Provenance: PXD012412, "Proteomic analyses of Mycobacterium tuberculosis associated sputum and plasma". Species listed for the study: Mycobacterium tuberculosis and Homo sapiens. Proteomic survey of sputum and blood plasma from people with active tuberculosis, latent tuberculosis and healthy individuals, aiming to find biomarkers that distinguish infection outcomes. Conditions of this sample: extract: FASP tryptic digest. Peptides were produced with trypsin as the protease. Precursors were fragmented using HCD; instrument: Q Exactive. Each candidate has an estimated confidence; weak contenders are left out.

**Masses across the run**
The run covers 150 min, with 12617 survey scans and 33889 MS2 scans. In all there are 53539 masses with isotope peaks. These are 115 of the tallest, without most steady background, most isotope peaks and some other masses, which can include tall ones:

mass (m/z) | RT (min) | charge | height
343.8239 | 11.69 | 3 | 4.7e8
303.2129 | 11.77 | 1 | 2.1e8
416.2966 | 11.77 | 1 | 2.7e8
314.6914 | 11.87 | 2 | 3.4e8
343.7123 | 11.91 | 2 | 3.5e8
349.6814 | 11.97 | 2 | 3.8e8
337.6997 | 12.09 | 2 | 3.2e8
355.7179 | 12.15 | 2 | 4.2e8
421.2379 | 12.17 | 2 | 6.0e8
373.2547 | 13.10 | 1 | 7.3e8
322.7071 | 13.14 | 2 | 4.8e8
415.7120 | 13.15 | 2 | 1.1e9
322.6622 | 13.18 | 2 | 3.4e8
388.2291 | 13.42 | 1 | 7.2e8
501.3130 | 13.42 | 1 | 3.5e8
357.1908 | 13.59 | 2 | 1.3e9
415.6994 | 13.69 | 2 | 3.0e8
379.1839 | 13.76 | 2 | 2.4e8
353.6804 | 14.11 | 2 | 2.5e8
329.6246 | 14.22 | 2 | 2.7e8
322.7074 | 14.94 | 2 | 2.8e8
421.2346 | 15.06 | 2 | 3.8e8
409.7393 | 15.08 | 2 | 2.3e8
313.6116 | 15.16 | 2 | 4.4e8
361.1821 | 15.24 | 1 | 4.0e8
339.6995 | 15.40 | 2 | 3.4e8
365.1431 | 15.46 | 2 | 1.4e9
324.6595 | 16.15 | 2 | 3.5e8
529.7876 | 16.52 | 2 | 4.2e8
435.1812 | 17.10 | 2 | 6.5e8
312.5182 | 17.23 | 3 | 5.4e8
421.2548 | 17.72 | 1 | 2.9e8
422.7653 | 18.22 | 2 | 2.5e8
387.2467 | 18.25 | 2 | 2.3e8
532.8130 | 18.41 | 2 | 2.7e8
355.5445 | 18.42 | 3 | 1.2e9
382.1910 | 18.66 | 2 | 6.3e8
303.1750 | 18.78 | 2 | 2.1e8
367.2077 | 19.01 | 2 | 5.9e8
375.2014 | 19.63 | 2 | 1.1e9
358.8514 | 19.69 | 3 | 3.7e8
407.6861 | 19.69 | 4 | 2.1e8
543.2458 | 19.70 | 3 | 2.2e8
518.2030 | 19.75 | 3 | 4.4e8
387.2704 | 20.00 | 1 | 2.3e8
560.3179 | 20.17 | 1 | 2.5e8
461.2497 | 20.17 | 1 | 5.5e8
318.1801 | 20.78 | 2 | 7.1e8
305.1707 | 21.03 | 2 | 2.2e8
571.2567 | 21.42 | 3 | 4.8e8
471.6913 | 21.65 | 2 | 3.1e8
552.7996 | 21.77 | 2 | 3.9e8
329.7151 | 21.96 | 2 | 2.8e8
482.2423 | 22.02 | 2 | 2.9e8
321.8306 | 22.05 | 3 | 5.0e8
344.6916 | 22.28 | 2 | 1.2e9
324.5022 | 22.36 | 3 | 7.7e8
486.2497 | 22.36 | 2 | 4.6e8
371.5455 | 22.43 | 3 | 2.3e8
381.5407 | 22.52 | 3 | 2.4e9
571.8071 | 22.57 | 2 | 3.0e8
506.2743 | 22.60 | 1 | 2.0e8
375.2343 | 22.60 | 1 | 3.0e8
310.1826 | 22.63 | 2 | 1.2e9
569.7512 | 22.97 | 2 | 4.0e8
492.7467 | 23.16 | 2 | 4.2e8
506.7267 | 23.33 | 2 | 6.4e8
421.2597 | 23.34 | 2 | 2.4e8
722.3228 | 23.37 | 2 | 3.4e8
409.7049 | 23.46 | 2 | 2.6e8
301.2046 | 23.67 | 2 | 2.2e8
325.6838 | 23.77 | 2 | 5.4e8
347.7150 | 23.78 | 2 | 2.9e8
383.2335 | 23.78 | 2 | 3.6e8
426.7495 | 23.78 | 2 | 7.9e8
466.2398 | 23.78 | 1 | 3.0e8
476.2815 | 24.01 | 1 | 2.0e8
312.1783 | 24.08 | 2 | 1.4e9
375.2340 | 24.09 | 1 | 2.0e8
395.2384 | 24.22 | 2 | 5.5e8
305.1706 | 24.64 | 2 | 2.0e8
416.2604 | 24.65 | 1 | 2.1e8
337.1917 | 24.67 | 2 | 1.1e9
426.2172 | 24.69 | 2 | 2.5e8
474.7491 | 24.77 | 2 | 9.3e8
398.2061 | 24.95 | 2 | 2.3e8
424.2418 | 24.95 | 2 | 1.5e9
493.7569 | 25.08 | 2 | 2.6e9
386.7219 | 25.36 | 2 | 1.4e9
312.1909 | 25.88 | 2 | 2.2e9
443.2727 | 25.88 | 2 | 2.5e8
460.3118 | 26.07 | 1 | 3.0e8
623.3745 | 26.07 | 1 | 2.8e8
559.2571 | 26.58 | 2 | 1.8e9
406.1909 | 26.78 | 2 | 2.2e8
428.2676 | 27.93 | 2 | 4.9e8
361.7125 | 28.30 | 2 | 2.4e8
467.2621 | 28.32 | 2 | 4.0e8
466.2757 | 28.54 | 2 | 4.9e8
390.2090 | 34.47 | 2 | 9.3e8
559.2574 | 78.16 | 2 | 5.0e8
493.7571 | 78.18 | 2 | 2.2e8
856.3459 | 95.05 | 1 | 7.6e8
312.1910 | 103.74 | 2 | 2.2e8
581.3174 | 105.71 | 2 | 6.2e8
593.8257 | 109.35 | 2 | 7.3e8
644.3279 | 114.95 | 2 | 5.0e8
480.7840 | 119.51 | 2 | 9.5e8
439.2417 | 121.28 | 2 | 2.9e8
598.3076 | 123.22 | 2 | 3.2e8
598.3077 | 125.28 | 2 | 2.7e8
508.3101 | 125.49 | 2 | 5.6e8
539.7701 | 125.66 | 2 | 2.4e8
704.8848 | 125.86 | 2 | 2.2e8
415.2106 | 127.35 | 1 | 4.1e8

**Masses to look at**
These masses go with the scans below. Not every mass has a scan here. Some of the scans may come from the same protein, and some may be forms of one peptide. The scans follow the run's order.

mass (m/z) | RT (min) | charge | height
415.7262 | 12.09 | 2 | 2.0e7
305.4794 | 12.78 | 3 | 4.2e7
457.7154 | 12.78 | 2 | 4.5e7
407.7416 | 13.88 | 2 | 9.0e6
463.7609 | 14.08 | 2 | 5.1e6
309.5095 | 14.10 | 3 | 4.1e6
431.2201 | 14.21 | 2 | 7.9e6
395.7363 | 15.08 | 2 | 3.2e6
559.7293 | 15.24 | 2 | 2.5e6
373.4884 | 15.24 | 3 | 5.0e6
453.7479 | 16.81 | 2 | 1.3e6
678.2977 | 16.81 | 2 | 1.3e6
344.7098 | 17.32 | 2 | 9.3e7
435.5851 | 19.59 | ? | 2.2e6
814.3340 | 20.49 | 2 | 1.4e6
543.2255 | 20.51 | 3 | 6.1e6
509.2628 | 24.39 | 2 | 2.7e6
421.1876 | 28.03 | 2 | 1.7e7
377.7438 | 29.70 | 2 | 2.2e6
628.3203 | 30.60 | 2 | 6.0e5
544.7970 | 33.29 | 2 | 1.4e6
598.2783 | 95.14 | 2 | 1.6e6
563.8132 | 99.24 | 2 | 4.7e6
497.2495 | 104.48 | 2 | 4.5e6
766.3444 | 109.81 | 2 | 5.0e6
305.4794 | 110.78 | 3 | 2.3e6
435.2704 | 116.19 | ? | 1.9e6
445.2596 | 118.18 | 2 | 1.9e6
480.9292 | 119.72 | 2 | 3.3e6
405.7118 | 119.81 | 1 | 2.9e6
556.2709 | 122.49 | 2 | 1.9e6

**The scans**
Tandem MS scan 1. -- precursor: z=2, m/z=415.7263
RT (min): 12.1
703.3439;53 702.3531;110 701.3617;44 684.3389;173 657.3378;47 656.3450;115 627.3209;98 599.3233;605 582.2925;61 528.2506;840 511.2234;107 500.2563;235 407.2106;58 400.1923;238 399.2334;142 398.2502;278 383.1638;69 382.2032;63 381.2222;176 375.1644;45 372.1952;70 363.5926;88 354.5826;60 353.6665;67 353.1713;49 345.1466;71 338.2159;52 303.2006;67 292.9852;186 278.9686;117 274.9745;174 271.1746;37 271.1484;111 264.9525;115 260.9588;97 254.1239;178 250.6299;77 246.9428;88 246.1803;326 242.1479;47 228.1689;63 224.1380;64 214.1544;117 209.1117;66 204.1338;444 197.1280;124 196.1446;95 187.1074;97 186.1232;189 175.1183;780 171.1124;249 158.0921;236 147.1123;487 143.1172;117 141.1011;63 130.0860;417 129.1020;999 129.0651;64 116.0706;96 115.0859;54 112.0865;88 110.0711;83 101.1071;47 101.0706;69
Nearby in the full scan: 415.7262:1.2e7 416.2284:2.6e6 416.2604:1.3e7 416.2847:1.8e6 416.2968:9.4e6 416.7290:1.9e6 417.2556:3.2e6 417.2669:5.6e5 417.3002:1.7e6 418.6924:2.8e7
Interpreted peaks: 147.1123 y1; 204.1338 y2; 303.2006 y3; 271.1484 b2; 400.1923 b3; 528.2506 b4; 627.3209 b5; 684.3389 b6; 129.1020 y1-H2O; 130.0860 y1-NH3; 186.1232 y2-H2O; 187.1074 y2-NH3; 254.1239 b2-NH3; 383.1638 b3-NH3; 511.2234 b4-NH3; 372.1952 a3; 500.2563 a4; 599.3233 a5; 656.3450 a6; 407.2106 parent-NH3^2; 101.0706 imm Q; 101.1071 imm K; 112.0865 imm R-NH3
Best match: NREQVGK
Certainty: 0.99
Source protein: Mucin-5B (MUC5B, Q9HC84)

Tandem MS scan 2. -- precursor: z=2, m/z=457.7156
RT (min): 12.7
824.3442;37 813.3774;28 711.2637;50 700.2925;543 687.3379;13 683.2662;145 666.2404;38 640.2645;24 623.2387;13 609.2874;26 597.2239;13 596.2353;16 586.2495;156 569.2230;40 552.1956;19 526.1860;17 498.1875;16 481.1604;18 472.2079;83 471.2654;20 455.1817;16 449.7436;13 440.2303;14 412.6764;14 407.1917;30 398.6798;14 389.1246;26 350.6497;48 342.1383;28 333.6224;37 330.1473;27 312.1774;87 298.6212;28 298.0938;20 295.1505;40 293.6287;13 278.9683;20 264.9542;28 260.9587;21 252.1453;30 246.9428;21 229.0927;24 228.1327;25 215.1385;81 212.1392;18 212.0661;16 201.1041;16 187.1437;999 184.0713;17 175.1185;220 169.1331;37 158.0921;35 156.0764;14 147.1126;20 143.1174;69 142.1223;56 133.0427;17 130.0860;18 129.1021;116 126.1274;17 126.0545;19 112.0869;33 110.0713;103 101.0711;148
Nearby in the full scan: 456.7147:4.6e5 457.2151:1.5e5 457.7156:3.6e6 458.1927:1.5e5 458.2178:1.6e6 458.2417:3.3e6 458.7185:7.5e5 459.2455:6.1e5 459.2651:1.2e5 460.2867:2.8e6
Interpreted peaks: 175.1185 y1; 312.1774 y2; 472.2079 y3; 586.2495 y4; 293.6287 y4^2; 700.2925 y5; 350.6497 y5^2; 813.3774 y6; 407.1917 y6^2; 215.1385 b2; 158.0921 y1-NH3; 295.1505 y2-NH3; 455.1817 y3-NH3; 569.2230 y4-NH3; 683.2662 y5-NH3; 342.1383 y5-NH3^2; 398.6798 y6-NH3^2; 187.1437 a2; 228.1327 internal LN; 229.0927 internal NN; 298.0938 internal C[Carbamidomethyl]H; 389.1246 internal NNC[Carbamidomethyl]; 110.0713 imm H; 112.0869 imm R-NH3; 133.0427 imm C(cam)
Best match: TLNNC[Carbamidomethyl]HR
Certainty: 0.99
Source protein: Eosinophil cationic protein (RNASE3, P12724)

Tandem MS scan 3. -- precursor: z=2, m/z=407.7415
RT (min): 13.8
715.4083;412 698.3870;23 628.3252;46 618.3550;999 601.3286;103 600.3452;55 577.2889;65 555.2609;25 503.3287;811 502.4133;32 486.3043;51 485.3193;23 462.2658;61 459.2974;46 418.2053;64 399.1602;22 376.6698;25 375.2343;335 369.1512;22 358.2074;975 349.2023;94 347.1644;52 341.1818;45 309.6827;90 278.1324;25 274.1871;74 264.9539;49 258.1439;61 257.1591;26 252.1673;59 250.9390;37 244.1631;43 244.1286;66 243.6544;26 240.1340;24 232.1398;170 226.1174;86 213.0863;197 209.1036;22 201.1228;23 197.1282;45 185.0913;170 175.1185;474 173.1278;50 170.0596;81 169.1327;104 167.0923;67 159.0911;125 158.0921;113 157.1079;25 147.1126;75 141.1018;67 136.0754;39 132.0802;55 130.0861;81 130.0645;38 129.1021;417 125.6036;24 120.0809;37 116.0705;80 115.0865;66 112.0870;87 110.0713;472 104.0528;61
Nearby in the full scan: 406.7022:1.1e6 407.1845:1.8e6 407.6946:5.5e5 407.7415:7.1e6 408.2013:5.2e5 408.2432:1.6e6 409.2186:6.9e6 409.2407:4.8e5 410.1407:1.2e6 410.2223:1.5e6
Interpreted peaks: 175.1185 y1; 274.1871 y2; 375.2343 y3; 503.3287 y4; 252.1673 y4^2; 618.3550 y5; 309.6827 y5^2; 715.4083 y6; 358.2074 y6^2; 197.1282 b2; 157.1079 y1-H2O; 158.0921 y1-NH3; 257.1591 y2-NH3; 485.3193 y4-H2O; 486.3043 y4-NH3; 243.6544 y4-NH3^2; 600.3452 y5-H2O; 601.3286 y5-NH3; 698.3870 y6-NH3; 349.2023 y6-H2O^2; 169.1327 a2; 173.1278 internal TV-CO; 185.0913 internal PD-CO; 201.1228 internal TV; 213.0863 internal PD; 244.1286 internal DK; 341.1818 internal PDK; 112.0870 imm R-NH3
Best match: VPDKTVR
Certainty: 0.99
Source protein: Serotransferrin (TF, P02787)

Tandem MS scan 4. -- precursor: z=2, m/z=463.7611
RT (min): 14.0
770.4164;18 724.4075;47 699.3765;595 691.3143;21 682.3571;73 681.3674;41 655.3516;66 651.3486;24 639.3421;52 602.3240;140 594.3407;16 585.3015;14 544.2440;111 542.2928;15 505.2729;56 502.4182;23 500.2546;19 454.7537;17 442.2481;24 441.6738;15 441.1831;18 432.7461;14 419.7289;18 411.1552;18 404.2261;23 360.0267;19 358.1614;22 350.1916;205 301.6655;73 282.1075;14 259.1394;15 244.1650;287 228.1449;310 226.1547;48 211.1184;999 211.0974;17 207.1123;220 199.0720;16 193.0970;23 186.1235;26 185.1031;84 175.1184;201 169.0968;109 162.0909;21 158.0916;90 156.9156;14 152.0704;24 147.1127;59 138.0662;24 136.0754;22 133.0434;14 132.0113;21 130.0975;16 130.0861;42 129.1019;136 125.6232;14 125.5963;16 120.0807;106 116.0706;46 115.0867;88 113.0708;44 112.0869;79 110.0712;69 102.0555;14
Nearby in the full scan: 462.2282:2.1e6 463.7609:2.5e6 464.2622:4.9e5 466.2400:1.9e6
Interpreted peaks: 175.1184 y1; 404.2261 y4; 505.2729 y5; 602.3240 y6; 301.6655 y6^2; 699.3765 y7; 350.1916 y7^2; 228.1449 b2; 158.0916 y1-NH3; 259.1394 y2-NH3; 585.3015 y6-NH3; 681.3674 y7-H2O; 419.7289 y8-NH3^2; 211.1184 b2-NH3; 454.7537 parent-H2O^2; 112.0869 imm R-NH3
Best match: ARPPTAGTR
Certainty: 0.99
Source protein: Serine protease 57 (PRSS57, Q6UWY2)

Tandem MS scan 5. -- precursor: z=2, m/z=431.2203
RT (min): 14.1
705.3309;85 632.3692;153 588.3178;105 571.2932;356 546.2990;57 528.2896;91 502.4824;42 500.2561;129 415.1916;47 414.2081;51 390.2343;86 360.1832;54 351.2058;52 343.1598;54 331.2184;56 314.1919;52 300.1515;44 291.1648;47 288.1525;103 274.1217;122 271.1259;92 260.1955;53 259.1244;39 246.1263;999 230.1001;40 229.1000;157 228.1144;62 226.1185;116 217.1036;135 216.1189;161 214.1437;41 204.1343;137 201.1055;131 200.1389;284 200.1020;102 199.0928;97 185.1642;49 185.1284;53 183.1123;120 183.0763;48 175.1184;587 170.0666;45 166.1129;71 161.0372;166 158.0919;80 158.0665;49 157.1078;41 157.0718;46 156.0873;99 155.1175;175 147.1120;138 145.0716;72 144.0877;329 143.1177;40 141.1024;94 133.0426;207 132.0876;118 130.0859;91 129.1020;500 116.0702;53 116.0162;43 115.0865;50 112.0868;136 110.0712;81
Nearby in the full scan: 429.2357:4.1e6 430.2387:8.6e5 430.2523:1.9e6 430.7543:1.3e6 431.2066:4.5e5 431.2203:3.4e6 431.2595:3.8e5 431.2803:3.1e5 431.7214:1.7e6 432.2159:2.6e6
Interpreted peaks: 175.1184 y1; 331.2184 y2; 588.3178 y5; 351.2058 y6^2; 274.1217 b2; 157.1078 y1-H2O; 158.0919 y1-NH3; 314.1919 y2-NH3; 500.2561 y4-NH3; 571.2932 y5-NH3; 133.0426 a1; 246.1263 a2; 414.2081 internal AGER; 112.0868 imm R-NH3
Best match: C[Carbamidomethyl]IAGERR
Certainty: 0.95
Source protein: Neutrophil defensin 1 (DEFA1, P59665) (or a close relative)

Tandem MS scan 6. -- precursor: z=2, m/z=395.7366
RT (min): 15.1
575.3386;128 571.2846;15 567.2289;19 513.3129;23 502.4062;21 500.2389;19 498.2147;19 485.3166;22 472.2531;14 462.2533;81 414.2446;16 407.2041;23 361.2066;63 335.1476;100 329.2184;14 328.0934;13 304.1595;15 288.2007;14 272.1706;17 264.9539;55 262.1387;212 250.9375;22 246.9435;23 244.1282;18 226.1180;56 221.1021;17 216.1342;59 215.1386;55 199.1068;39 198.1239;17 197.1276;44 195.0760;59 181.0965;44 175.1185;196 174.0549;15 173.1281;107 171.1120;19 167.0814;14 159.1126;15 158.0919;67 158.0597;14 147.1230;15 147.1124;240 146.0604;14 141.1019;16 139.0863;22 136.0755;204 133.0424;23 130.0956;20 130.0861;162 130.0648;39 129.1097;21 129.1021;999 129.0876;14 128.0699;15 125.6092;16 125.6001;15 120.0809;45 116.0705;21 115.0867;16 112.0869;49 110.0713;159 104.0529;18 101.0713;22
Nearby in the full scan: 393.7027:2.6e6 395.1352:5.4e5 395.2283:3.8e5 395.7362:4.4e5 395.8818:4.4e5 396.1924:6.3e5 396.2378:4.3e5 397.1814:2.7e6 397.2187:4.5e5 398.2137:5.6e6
Interpreted peaks: 147.1124 y1; 262.1387 y2; 361.2066 y3; 462.2533 y4; 575.3386 y5; 216.1342 b2; 329.2184 b3; 129.1021 y1-H2O; 130.0861 y1-NH3; 244.1282 y2-H2O; 198.1239 b2-H2O; 199.1068 b2-NH3
Best match: SKLTVDK
Certainty: 0.99
Source protein: Immunoglobulin gamma-1 heavy chain (P0DOX5) (or a close relative)

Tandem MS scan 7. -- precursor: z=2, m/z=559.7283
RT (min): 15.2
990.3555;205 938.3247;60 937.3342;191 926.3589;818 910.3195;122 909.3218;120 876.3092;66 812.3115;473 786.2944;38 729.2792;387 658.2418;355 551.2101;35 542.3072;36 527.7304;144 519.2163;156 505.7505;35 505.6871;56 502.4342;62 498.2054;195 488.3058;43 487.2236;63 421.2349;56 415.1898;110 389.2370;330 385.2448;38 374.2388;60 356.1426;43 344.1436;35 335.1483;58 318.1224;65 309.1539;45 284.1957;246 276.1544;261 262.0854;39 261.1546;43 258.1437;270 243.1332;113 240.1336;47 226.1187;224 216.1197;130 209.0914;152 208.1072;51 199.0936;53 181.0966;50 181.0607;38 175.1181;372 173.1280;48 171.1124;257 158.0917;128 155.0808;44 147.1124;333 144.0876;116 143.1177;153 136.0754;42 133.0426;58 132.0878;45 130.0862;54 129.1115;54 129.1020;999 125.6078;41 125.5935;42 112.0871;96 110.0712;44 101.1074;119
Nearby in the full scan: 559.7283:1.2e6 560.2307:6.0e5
Interpreted peaks: 175.1181 y1; 335.1483 y2; 658.2418 y4; 729.2792 y5; 876.3092 y6; 990.3555 y7; 158.0917 y1-NH3; 318.1224 y2-NH3; 812.3115 y6-CH4SO; 926.3589 y7-CH4SO; 226.1187 b2-NH3; 101.1074 a1; 527.7304 parent-CH4SO^2; 551.2101 parent-NH3^2; 112.0871 imm R-NH3; 129.1115 imm R; 133.0426 imm C(cam); 136.0754 imm Y
Best match: KNM[Oxidation]AC[Carbamidomethyl]YC[Carbamidomethyl]R
Certainty: 0.99
Source protein: Neutrophil defensin 1 (DEFA1, P59665)

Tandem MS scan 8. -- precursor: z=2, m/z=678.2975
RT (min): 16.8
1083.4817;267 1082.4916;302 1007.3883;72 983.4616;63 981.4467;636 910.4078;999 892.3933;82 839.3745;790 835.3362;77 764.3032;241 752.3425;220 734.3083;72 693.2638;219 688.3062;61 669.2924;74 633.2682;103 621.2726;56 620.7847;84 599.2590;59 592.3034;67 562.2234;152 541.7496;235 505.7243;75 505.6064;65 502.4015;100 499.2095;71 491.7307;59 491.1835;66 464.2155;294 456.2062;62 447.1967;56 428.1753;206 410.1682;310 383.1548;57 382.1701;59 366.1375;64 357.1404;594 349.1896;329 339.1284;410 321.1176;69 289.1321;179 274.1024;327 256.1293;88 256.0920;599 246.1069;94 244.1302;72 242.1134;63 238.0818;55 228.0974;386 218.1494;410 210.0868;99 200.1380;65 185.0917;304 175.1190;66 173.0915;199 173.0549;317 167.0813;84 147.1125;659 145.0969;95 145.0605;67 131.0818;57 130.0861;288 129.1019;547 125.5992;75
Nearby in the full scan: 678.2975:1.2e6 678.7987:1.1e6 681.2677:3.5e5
Interpreted peaks: 147.1125 y1; 218.1494 y2; 349.1896 y3; 464.2155 y4; 592.3034 y5; 752.3425 y6; 839.3745 y7; 910.4078 y8; 981.4467 y9; 1082.4916 y10; 541.7496 y10^2; 620.7847 y12^2; 173.0549 b2; 274.1024 b3; 129.1019 y1-H2O; 130.0861 y1-NH3; 200.1380 y2-H2O; 256.0920 b3-H2O; 357.1404 b4-H2O; 428.1753 b5-H2O; 499.2095 b6-H2O; 145.0605 a2; 246.1069 a3; 669.2924 parent-H2O^2; 145.0969 internal TA-CO; 173.0915 internal TA; 244.1302 internal KD; 289.1321 internal C[Carbamidomethyl]K
Best match: DGTTAASC[Carbamidomethyl]KDMAK
Certainty: 0.99
Source protein: Mucin-5B (MUC5B, Q9HC84)

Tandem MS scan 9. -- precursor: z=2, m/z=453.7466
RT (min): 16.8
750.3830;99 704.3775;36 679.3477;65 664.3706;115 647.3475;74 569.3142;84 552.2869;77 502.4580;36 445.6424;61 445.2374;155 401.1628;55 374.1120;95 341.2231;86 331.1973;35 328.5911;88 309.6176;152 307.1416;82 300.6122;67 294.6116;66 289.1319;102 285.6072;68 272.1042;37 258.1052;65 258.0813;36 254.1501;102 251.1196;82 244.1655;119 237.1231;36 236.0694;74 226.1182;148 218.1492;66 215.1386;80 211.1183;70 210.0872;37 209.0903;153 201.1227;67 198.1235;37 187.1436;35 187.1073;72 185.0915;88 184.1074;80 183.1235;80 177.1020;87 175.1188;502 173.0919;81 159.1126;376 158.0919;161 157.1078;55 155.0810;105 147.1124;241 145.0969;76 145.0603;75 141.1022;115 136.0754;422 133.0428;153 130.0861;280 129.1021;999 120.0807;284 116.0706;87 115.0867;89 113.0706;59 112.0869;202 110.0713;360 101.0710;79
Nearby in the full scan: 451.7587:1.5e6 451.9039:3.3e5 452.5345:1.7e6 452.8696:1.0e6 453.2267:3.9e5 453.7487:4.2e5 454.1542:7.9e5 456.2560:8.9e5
Interpreted peaks: 175.1188 y1; 679.3477 y5; 750.3830 y6; 341.2231 b3; 569.3142 b5; 157.1078 y1-H2O; 158.0919 y1-NH3; 211.1183 b2-NH3; 552.2869 b5-NH3; 445.2374 parent-NH3^2; 112.0869 imm R-NH3; 136.0754 imm Y
Best match: RAINNYR
Certainty: 0.99
Source protein: Eosinophil cationic protein (RNASE3, P12724)

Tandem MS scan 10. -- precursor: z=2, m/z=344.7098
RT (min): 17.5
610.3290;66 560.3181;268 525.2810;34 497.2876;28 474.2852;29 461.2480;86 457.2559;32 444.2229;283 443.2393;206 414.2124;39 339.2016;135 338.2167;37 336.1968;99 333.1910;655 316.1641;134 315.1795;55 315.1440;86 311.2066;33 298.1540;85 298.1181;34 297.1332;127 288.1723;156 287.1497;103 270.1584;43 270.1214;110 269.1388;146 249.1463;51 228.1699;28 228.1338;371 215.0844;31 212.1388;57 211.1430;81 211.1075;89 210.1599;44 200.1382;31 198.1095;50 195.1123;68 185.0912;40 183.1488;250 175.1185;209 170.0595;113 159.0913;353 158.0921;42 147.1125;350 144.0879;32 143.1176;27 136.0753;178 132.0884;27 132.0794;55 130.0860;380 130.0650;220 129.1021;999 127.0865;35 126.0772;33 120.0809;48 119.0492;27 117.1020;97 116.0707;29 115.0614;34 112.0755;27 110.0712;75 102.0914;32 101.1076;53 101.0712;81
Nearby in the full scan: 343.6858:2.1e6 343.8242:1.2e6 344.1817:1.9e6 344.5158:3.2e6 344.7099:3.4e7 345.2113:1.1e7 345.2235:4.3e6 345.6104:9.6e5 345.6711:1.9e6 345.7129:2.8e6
Interpreted peaks: 175.1185 y1; 333.1910 y3; 461.2480 y5; 560.3181 y6; 228.1699 b2; 158.0921 y1-NH3; 315.1795 y3-H2O; 316.1641 y3-NH3; 443.2393 y5-H2O; 444.2229 y5-NH3; 210.1599 b2-H2O; 211.1430 b2-NH3; 338.2167 b4-H2O; 339.2016 b4-NH3; 101.1076 a1; 336.1968 parent-NH3^2; 228.1338 internal VAG
Best match: KVAGASR
Certainty: 0.50
Not ruled out: KVGSAAR (0.40)
The evidence is split between these peptides.
Source protein: Alcohol dehydrogenase class-3 (ADH5, P11766), if the peptide is right

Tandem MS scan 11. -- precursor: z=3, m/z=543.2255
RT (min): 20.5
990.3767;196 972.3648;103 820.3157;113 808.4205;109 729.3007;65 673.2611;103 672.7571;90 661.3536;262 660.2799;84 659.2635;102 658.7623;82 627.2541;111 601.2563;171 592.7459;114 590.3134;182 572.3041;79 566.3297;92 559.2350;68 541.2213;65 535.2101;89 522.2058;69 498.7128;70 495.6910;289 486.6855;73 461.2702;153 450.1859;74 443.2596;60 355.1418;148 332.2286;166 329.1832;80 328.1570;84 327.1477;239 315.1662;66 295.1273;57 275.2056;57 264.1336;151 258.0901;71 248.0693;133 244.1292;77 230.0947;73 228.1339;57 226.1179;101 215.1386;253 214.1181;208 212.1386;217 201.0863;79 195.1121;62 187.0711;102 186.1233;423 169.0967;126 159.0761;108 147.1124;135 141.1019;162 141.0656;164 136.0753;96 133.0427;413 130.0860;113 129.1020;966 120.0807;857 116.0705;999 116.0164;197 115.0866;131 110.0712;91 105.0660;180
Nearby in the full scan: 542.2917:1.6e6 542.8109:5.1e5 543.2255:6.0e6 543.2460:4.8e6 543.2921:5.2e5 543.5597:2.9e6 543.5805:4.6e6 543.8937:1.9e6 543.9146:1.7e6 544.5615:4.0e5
Interpreted peaks: 116.0705 y1; 248.0693 b2; 729.3007 b6; 990.3767 b8; 495.6910 b8^2; 592.7459 b10^2; 672.7571 b11^2; 169.0967 y2-H2O; 972.3648 b8-H2O; 486.6855 b8-H2O^2; 535.2101 b9-H2O^2; 355.1418 internal C[Carbamidomethyl]PP; 110.0712 imm H; 133.0427 imm C(cam); 673.2611 b11^2 isotope
Best match: SC[Carbamidomethyl]DKTHTC[Carbamidomethyl]PPC[Carbamidomethyl]PAP
Certainty: 0.90
Source protein: Immunoglobulin gamma-1 heavy chain (P0DOX5) (or a close relative)

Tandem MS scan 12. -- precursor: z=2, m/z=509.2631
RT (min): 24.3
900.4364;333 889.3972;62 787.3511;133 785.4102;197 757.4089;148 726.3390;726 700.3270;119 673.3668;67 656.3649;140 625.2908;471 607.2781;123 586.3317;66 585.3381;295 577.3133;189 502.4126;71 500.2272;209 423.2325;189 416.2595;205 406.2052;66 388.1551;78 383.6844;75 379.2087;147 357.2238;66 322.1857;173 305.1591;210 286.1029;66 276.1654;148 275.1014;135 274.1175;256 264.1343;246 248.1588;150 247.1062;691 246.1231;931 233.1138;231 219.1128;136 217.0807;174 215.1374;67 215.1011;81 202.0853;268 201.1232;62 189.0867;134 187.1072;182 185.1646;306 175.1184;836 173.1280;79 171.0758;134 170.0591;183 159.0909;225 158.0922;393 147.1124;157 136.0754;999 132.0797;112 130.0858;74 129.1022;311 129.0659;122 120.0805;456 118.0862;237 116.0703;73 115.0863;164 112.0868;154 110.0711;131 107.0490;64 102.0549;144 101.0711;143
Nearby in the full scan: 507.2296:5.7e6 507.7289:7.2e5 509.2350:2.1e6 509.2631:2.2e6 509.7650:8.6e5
Interpreted peaks: 118.0862 y1; 233.1138 y2; 201.1232 b2; 357.2238 b3; 585.3381 b5; 656.3649 b6; 785.4102 b7; 900.4364 b8; 215.1011 y2-H2O; 173.1280 a2; 102.0549 imm E; 112.0868 imm R-NH3
Best match: ISRVEAEDV
Certainty: 0.80
Not ruled out: anything else (0.20)
Source protein: Immunoglobulin kappa variable 2D-28 (IGKV2D-28, P01615) (or a close relative), if the peptide is right

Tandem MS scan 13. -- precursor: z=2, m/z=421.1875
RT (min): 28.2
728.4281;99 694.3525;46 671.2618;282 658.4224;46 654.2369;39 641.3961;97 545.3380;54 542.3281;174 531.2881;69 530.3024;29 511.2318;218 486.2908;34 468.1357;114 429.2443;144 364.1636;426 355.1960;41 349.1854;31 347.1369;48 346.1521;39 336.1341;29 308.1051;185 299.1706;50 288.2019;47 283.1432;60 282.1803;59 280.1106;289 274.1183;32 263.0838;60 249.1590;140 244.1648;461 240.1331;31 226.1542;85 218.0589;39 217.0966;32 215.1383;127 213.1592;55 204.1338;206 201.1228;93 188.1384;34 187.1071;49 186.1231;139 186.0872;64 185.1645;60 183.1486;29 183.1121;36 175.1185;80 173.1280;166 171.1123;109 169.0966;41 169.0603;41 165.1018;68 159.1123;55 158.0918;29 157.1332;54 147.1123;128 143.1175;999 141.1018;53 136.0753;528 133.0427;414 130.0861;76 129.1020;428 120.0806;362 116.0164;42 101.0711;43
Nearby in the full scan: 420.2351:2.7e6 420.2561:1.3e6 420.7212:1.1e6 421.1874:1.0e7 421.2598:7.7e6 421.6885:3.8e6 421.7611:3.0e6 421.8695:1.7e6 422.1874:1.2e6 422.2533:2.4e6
Interpreted peaks: 147.1123 y1; 204.1338 y2; 364.1636 y3; 511.2318 y4; 671.2618 y5; 336.1341 y5^2; 171.1123 b2; 129.1020 y1-H2O; 130.0861 y1-NH3; 186.1231 y2-H2O; 187.1071 y2-NH3; 346.1521 y3-H2O; 347.1369 y3-NH3; 654.2369 y5-NH3; 143.1175 a2; 468.1357 internal C[Carbamidomethyl]FC[Carbamidomethyl]; 120.0806 imm F; 133.0427 imm C(cam)
Best match: GLC[Carbamidomethyl]FC[Carbamidomethyl]GK
Certainty: 0.99
Source protein: Integrin beta-2 (ITGB2, P05107)

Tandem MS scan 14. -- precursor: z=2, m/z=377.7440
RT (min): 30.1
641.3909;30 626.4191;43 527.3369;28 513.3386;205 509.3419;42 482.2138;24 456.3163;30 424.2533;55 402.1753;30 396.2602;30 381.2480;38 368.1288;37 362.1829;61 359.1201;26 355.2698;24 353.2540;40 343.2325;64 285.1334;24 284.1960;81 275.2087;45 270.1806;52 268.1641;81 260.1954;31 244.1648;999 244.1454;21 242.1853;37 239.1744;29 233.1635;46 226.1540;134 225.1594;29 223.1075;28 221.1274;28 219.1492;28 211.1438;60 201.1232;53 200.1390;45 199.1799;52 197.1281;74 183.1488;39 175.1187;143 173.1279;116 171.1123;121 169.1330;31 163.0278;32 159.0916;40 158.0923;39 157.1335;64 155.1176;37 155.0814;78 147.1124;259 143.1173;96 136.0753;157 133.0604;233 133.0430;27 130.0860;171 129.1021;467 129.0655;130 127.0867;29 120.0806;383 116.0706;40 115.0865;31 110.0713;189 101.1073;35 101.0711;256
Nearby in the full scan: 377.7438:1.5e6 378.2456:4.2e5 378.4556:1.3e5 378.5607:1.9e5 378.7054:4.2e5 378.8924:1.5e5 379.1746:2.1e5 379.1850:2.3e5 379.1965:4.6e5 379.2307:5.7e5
Interpreted peaks: 147.1124 y1; 244.1648 y2; 343.2325 y3; 456.3163 y4; 513.3386 y5; 626.4191 y6; 129.0655 b2; 129.1021 y1-H2O; 130.0860 y1-NH3; 226.1540 y2-H2O; 101.0711 a2; 270.1806 internal GLV; 284.1960 internal IGL; 101.1073 imm K
Best match: GAIGLVPK
Certainty: 0.99
Source protein: Src kinase-associated phosphoprotein 2 (SKAP2, O75563)

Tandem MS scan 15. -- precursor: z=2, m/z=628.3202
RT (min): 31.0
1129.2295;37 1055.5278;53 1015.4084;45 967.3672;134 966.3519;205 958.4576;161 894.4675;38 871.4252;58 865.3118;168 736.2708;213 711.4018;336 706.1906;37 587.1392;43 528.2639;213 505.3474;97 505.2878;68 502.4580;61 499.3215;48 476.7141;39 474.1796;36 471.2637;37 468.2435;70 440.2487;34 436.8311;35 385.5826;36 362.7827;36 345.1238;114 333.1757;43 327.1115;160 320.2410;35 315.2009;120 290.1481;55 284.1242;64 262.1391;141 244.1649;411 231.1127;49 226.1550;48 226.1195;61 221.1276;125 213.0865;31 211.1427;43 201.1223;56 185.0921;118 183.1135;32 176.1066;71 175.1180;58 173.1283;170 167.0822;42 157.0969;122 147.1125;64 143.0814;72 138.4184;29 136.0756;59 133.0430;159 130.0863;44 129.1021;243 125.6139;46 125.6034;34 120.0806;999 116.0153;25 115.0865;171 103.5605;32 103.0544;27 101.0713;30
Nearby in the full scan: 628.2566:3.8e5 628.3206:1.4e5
Interpreted peaks: 147.1125 y1; 244.1649 y2; 315.2009 y3; 499.3215 y5; 711.4018 y7; 871.4252 y8; 958.4576 y9; 1055.5278 y10; 528.2639 y10^2; 201.1223 b2; 129.1021 y1-H2O; 130.0863 y1-NH3; 226.1550 y2-H2O; 183.1135 b2-H2O; 173.1283 a2; 284.1242 internal PDA; 327.1115 internal PSC[Carbamidomethyl]-H2O; 345.1238 internal PSC[Carbamidomethyl]; 468.2435 internal PDALA; 133.0430 imm C(cam)
Best match: LSPSC[Carbamidomethyl]PDALAPK
Certainty: 0.99
Source protein: Mucin-5B (MUC5B, Q9HC84) (or a close relative)

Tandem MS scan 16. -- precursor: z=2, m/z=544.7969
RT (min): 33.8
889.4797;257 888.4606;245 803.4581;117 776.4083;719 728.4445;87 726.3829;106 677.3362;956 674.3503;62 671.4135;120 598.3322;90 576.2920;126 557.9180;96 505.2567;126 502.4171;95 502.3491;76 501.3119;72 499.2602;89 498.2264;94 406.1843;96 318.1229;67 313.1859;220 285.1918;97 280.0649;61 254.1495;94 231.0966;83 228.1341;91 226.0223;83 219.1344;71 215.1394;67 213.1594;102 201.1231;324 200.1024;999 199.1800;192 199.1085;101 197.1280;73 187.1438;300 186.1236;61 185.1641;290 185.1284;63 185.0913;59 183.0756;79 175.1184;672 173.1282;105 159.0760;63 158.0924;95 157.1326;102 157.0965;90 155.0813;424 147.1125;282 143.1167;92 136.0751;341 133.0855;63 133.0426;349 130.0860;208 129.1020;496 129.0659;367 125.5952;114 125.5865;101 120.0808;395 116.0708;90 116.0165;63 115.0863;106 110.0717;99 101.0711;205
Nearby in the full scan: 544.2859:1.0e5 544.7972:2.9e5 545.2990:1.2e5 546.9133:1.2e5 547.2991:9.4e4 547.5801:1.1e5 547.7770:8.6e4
Interpreted peaks: 175.1184 y1; 406.1843 y3; 505.2567 y4; 576.2920 y5; 677.3362 y6; 776.4083 y7; 889.4797 y8; 129.0659 b2; 200.1024 b3; 313.1859 b4; 158.0924 y1-NH3; 318.1229 y2-NH3; 101.0711 a2; 285.1918 a4; 157.1326 internal AL-CO; 173.1282 internal VT-CO; 185.1284 internal AL; 185.1641 internal LV-CO; 201.1231 internal VT; 213.1594 internal LV; 133.0426 imm C(cam)
Best match: GAALVTAVAC[Carbamidomethyl]R
Certainty: 0.99
Source protein: Hexokinase-3 (HK3, P52790)

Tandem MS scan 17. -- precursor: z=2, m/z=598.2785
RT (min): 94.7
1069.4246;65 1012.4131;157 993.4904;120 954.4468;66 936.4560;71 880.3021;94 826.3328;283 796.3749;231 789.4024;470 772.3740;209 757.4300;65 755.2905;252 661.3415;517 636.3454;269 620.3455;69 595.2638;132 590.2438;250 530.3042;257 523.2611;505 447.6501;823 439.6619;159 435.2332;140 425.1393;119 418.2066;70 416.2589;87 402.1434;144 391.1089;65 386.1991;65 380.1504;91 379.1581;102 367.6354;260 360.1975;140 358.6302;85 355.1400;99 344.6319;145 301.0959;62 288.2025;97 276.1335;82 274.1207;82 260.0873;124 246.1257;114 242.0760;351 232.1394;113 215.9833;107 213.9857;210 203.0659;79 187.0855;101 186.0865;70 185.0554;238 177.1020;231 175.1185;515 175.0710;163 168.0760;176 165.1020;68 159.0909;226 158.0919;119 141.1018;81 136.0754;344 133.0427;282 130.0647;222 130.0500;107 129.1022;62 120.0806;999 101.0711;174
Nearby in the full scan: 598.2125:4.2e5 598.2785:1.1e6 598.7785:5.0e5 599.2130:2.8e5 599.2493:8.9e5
Interpreted peaks: 175.1185 y1; 288.2025 y2; 416.2589 y3; 530.3042 y4; 661.3415 y5; 789.4024 y6; 993.4904 y8; 203.0659 b2; 260.0873 b3; 158.0919 y1-NH3; 772.3740 y6-NH3; 185.0554 b2-H2O; 242.0760 b3-H2O; 175.0710 a2; 101.0711 imm Q; 120.0806 imm F
Best match: DSGFQMNQLR
Certainty: 0.99
Source protein: Serotransferrin (TF, P02787)

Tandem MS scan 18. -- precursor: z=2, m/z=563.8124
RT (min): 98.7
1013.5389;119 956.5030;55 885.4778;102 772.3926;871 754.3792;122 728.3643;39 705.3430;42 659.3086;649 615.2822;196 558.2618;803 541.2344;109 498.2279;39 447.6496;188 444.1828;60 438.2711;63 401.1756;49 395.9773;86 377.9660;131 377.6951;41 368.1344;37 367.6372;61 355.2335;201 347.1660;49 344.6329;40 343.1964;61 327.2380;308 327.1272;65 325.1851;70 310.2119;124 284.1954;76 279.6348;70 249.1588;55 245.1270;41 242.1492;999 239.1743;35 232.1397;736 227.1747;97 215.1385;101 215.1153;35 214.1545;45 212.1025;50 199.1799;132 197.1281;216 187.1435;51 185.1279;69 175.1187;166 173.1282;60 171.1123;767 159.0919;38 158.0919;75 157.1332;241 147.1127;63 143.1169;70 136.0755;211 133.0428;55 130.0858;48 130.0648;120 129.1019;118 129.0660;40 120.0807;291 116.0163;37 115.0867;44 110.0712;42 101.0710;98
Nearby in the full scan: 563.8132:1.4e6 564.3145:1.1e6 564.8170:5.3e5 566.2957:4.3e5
Interpreted peaks: 175.1187 y1; 232.1397 y2; 347.1660 y3; 558.2618 y5; 279.6348 y5^2; 659.3086 y6; 772.3926 y7; 885.4778 y8; 1013.5389 y10; 171.1123 b2; 242.1492 b3; 355.2335 b4; 158.0919 y1-NH3; 215.1153 y2-NH3; 444.1828 y4-NH3; 541.2344 y5-NH3; 754.3792 y7-H2O; 377.6951 y7-H2O^2; 143.1169 a2; 214.1545 a3; 327.2380 a4; 101.0710 internal GA-CO; 129.0660 internal GA; 157.1332 internal AI-CO; 185.1279 internal AI; 187.1435 internal LT-CO; 197.1281 internal LT-H2O; 199.1799 internal IL-CO; 212.1025 internal PN; 215.1385 internal LT; 227.1747 internal IL; 327.1272 internal PND
Best match: LGAILTPNDGR
Certainty: 0.99
Source protein: Integrin beta-2 (ITGB2, P05107)

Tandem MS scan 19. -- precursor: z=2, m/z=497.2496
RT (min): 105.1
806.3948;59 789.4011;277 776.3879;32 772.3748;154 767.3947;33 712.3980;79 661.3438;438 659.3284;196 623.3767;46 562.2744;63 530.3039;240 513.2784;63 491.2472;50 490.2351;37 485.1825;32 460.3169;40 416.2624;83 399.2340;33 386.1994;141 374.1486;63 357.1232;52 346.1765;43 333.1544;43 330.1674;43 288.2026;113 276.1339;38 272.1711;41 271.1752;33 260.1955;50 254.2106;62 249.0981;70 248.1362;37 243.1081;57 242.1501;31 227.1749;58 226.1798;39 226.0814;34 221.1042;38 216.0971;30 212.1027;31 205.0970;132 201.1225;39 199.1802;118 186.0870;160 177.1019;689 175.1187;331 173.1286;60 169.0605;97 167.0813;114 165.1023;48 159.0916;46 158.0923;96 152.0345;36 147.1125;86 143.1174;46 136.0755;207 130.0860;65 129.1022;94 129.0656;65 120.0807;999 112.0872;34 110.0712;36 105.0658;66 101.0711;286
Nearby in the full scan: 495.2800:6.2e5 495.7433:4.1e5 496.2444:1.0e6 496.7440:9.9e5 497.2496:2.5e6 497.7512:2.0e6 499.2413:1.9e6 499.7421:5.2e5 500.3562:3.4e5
Against scan 17, the neutral mass is about 202.06 Da lighter. The peaks in common include scan 17's y1, y2, y3, y4, y5 and y6.
Interpreted peaks: 175.1187 y1; 288.2026 y2; 416.2624 y3; 530.3039 y4; 661.3438 y5; 789.4011 y6; 205.0970 b2; 333.1544 b3; 158.0923 y1-NH3; 271.1752 y2-NH3; 399.2340 y3-NH3; 513.2784 y4-NH3; 772.3748 y6-NH3; 177.1019 a2; 242.1501 internal QL; 243.1081 internal NQ; 276.1339 internal FQ; 374.1486 internal QMN; 101.0711 imm Q; 112.0872 imm R-NH3; 120.0807 imm F
Best match: GFQMNQLR
Certainty: 0.99
Source protein: Serotransferrin (TF, P02787)

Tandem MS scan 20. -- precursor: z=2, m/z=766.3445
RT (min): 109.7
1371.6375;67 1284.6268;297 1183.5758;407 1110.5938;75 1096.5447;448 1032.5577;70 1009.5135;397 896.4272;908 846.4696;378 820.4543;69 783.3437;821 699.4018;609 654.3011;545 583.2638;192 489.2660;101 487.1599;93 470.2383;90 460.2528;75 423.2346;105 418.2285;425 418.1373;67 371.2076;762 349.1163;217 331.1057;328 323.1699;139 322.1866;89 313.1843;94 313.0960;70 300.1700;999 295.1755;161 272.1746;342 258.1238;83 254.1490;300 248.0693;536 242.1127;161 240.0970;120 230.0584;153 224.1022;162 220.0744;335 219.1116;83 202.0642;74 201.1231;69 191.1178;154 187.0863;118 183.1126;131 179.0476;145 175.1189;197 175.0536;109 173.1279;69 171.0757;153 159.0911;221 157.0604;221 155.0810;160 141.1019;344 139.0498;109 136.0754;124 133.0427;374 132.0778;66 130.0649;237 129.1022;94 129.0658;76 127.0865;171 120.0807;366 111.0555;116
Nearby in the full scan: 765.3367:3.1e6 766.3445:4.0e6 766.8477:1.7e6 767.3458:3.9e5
Interpreted peaks: 175.1189 y1; 322.1866 y2; 423.2346 y3; 583.2638 y4; 654.3011 y5; 783.3437 y6; 896.4272 y7; 1009.5135 y8; 1096.5447 y9; 1183.5758 y10; 1284.6268 y11; 248.0693 b2; 349.1163 b3; 230.0584 b2-H2O; 331.1057 b3-H2O; 418.1373 b4-H2O; 133.0427 a1; 220.0744 a2; 173.1279 internal SL-CO; 183.1126 internal SL-H2O; 201.1231 internal SL; 120.0807 imm F
Best match: C[Carbamidomethyl]STSSLLEAC[Carbamidomethyl]TFR
Certainty: 0.99
Source protein: Serotransferrin (TF, P02787)

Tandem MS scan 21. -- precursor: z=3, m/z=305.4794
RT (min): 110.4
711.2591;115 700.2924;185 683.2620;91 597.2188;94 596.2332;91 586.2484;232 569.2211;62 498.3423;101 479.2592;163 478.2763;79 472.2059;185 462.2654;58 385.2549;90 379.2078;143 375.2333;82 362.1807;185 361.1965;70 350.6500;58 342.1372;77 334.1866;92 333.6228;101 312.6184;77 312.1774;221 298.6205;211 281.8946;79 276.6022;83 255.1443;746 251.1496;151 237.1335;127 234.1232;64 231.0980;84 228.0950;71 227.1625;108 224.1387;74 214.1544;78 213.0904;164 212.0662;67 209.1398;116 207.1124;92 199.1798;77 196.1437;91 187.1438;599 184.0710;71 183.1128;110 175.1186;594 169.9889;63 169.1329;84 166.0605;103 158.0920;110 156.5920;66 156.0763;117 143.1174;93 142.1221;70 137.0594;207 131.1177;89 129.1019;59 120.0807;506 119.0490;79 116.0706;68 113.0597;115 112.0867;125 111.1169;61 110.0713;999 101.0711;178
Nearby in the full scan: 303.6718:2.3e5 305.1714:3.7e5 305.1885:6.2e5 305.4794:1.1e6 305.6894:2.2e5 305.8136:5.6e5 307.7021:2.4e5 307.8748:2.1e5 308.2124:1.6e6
Same neutral mass as scan 2, at another charge, but 98 min later. The peaks in common include that scan's y1, y2, y3, y4, y5 and y5^2.
Interpreted peaks: 175.1186 y1; 312.1774 y2; 156.5920 y2^2; 472.2059 y3; 586.2484 y4; 700.2924 y5; 350.6500 y5^2; 158.0920 y1-NH3; 228.0950 y3-NH3^2; 569.2211 y4-NH3; 683.2620 y5-NH3; 342.1372 y5-NH3^2; 187.1438 a2; 110.0713 imm H; 112.0867 imm R-NH3
Best match: TLNNC[Carbamidomethyl]HR
Certainty: 0.99
Source protein: Eosinophil cationic protein (RNASE3, P12724)

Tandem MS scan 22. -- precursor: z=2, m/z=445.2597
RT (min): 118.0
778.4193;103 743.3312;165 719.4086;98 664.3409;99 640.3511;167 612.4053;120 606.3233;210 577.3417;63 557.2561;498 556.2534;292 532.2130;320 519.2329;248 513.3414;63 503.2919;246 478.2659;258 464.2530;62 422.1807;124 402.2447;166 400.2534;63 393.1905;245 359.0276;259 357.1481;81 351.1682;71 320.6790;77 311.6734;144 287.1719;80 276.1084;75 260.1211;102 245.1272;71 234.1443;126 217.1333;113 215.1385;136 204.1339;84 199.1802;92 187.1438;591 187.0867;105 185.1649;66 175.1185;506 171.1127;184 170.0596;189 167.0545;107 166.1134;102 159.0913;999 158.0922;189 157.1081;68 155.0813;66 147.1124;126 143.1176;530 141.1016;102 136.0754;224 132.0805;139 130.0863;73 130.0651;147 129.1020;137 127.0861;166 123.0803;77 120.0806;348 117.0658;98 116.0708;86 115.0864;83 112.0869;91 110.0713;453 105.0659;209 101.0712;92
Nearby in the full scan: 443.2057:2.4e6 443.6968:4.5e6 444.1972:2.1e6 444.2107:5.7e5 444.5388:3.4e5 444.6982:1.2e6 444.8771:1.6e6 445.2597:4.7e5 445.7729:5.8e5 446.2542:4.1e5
Interpreted peaks: 147.1124 y1; 234.1443 y2; 478.2659 y4; 606.3233 y6; 719.4086 y7; 171.1127 b2; 129.1020 y1-H2O; 130.0863 y1-NH3; 143.1176 a2; 120.0806 imm F
Best match: GIIGAPFSK
Certainty: 0.80
Not ruled out: anything else (0.20)
Source protein: Arginase-1 (ARG1, P05089), if the peptide is right

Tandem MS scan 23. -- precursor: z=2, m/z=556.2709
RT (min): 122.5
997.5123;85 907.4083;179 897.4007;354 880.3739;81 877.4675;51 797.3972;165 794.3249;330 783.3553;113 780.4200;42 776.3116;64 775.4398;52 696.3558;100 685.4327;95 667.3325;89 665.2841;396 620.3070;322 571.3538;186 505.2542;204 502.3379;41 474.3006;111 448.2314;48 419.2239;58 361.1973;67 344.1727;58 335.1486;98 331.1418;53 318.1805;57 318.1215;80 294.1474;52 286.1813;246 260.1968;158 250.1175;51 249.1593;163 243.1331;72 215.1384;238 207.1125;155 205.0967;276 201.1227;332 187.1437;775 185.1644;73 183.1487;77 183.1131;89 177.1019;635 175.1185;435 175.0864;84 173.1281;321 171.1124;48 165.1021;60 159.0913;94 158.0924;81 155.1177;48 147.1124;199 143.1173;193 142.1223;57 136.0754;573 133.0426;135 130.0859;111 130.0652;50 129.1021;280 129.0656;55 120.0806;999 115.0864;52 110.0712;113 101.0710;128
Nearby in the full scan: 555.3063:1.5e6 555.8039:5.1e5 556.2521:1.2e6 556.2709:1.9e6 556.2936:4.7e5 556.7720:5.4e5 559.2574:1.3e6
Interpreted peaks: 175.1185 y1; 361.1973 y2; 783.3553 y5; 897.4007 y6; 215.1384 b2; 158.0924 y1-NH3; 344.1727 y2-NH3; 880.3739 y6-NH3; 187.1437 a2; 133.0426 imm C(cam); 136.0754 imm Y; 159.0913 imm W
Best match: TLNYC[Carbamidomethyl]VWR
Certainty: 0.99
Source protein: Translocator protein (TSPO, P30536)

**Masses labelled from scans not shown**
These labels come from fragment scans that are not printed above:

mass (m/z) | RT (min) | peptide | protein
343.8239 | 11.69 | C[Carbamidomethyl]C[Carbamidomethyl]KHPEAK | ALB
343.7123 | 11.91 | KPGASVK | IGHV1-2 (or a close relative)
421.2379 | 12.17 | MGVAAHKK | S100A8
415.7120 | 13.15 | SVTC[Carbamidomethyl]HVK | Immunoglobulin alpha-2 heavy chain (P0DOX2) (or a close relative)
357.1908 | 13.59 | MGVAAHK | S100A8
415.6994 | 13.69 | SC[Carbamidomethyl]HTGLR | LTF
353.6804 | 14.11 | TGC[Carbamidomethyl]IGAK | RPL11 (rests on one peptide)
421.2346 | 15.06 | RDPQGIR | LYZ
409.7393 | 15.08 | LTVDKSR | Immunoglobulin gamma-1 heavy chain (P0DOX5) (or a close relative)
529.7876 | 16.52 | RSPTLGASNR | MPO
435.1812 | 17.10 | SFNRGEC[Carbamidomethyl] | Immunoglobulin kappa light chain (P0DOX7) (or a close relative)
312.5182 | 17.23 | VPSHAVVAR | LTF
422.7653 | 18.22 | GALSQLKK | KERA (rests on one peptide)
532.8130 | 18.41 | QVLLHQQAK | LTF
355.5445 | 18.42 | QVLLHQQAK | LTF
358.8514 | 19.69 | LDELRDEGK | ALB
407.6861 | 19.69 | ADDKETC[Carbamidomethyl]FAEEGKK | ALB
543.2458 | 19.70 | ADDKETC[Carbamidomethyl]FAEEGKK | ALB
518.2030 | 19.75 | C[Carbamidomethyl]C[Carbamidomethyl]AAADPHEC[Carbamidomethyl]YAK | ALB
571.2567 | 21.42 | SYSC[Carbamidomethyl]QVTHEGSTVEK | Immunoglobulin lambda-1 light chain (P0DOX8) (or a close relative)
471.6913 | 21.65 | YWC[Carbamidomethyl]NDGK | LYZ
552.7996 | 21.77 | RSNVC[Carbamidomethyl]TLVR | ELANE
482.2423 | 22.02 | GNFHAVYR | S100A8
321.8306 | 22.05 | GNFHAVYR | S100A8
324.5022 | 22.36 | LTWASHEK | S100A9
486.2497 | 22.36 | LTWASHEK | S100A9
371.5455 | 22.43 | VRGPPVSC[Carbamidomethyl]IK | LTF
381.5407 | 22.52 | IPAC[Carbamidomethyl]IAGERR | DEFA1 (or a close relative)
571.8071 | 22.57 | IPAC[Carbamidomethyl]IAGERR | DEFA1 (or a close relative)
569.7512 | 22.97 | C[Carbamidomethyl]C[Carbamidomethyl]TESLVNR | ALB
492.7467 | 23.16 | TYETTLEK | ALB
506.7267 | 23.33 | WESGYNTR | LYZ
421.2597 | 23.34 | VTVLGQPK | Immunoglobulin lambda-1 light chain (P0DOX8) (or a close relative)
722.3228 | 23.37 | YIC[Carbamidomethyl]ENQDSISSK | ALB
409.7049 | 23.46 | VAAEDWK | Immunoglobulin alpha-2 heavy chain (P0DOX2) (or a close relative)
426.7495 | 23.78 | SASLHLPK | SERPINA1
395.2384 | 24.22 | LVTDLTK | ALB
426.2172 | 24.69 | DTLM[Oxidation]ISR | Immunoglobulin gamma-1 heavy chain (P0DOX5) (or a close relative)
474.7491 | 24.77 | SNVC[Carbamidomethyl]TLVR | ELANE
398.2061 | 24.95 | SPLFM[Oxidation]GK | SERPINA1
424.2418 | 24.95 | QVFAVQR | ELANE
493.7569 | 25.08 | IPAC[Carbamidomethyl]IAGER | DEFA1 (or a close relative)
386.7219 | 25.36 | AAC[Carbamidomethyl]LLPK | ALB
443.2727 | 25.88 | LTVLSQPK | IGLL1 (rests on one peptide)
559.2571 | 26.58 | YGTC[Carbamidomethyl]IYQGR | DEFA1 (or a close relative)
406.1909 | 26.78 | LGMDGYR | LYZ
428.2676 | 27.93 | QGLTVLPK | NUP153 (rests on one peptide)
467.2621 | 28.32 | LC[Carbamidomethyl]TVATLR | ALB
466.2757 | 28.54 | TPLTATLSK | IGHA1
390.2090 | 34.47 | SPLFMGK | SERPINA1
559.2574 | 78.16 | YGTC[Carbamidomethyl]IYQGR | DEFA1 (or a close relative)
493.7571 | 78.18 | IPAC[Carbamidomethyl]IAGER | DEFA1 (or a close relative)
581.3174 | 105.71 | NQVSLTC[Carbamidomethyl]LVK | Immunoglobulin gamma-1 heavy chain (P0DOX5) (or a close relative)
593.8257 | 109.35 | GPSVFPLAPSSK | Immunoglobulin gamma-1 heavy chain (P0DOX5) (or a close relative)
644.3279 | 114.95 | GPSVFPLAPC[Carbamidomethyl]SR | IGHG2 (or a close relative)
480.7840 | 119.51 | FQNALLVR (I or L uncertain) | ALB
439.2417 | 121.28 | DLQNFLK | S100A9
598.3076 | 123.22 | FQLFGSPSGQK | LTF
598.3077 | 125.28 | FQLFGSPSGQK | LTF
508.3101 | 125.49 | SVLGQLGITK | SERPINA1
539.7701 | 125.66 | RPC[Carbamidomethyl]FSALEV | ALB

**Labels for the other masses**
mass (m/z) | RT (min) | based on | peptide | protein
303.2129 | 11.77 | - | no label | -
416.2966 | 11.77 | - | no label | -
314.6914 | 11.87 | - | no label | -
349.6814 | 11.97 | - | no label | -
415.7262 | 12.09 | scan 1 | NREQVGK | MUC5B
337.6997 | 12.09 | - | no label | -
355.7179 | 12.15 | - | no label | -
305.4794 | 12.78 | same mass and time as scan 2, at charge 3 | TLNNC[Carbamidomethyl]HR | RNASE3
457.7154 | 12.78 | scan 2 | TLNNC[Carbamidomethyl]HR | RNASE3
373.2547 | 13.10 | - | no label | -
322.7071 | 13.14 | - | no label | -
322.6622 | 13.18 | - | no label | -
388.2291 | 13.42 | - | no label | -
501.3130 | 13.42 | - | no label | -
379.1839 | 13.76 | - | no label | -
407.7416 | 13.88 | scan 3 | VPDKTVR | TF
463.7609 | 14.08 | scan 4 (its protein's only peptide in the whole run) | ARPPTAGTR | PRSS57 (rests on one peptide)
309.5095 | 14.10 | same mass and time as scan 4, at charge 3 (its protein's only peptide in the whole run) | ARPPTAGTR | PRSS57 (rests on one peptide)
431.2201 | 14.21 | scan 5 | C[Carbamidomethyl]IAGERR | DEFA1 (or a close relative)
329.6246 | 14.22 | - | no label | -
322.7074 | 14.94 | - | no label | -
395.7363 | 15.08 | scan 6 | SKLTVDK | Immunoglobulin gamma-1 heavy chain (P0DOX5) (or a close relative)
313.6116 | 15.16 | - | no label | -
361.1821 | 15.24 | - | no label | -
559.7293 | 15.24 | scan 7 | KNM[Oxidation]AC[Carbamidomethyl]YC[Carbamidomethyl]R | DEFA1
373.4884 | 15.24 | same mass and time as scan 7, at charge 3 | KNM[Oxidation]AC[Carbamidomethyl]YC[Carbamidomethyl]R | DEFA1
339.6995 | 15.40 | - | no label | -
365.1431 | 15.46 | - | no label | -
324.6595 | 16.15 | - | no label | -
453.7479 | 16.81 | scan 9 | RAINNYR | RNASE3
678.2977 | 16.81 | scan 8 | DGTTAASC[Carbamidomethyl]KDMAK | MUC5B
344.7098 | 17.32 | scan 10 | KVAGASR (only a guess) | ADH5, if the peptide is right
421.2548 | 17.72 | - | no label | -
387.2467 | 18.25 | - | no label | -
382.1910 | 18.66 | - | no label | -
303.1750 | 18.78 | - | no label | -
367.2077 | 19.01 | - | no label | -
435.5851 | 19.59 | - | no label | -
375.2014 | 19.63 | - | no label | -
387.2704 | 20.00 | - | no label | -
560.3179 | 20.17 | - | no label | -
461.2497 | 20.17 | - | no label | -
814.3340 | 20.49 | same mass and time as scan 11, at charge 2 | SC[Carbamidomethyl]DKTHTC[Carbamidomethyl]PPC[Carbamidomethyl]PAP | Immunoglobulin gamma-1 heavy chain (P0DOX5) (or a close relative)
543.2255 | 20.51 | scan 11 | SC[Carbamidomethyl]DKTHTC[Carbamidomethyl]PPC[Carbamidomethyl]PAP | Immunoglobulin gamma-1 heavy chain (P0DOX5) (or a close relative)
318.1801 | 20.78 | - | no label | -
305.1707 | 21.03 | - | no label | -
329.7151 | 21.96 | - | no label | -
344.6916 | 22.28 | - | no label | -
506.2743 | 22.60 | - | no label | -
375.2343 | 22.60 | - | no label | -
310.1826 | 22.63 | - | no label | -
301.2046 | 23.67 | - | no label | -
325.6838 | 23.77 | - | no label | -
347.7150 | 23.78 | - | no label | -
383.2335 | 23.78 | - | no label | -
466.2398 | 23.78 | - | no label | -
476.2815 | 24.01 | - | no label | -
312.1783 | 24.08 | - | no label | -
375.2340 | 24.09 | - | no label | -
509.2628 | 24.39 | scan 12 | ISRVEAEDV (uncertain) | IGKV2D-28 (or a close relative), if the peptide is right
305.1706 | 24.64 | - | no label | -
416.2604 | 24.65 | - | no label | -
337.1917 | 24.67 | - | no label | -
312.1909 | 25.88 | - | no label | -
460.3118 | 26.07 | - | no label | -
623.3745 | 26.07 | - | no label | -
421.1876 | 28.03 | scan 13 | GLC[Carbamidomethyl]FC[Carbamidomethyl]GK | ITGB2
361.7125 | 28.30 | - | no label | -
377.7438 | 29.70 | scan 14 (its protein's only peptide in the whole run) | GAIGLVPK | SKAP2 (rests on one peptide)
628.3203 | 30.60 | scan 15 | LSPSC[Carbamidomethyl]PDALAPK | MUC5B (or a close relative)
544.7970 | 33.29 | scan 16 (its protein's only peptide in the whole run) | GAALVTAVAC[Carbamidomethyl]R | HK3 (rests on one peptide)
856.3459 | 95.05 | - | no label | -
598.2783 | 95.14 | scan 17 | DSGFQMNQLR | TF
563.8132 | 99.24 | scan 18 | LGAILTPNDGR | ITGB2
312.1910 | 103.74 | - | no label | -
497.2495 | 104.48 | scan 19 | GFQMNQLR | TF
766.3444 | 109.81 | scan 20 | C[Carbamidomethyl]STSSLLEAC[Carbamidomethyl]TFR | TF
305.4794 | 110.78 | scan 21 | TLNNC[Carbamidomethyl]HR | RNASE3
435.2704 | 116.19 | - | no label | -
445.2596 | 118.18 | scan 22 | GIIGAPFSK (uncertain) | ARG1, if the peptide is right
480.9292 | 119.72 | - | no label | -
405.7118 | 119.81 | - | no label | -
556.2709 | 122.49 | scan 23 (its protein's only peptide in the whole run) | TLNYC[Carbamidomethyl]VWR | TSPO (rests on one peptide)
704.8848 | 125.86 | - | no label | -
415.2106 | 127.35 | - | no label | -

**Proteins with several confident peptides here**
- Scans 1, 8 and 15: 3 peptides of Mucin-5B (MUC5B, Q9HC84). These scans cover residues 1057-1068, 2389-2395 and 5236-5248 of its 5762 residues. 1 of the peptides could also come from a close relative.
- Scans 2, 9 and 21: 2 peptides of Eosinophil cationic protein (RNASE3, P12724). These scans cover residues 55-61 and 94-100 of its 160 residues.
- Scans 3, 17, 19 and 20: 4 peptides of Serotransferrin (TF, P02787). These scans cover residues 20-26, 123-132 and 684-696 of its 698 residues.
- Scans 5 and 7: 2 peptides of Neutrophil defensin 1 (DEFA1, P59665). These scans cover residues 62-69 and 73-79 of its 94 residues. 1 of the peptides could also come from a close relative.
- Scans 6 and 11: 2 peptides of Immunoglobulin gamma-1 heavy chain (P0DOX5). These scans cover residues 221-234 and 410-416 of its 449 residues. Each could also come from a close relative.
- Scans 13 and 18: 2 peptides of Integrin beta-2 (ITGB2, P05107). These scans cover residues 275-285 and 555-561 of its 769 residues.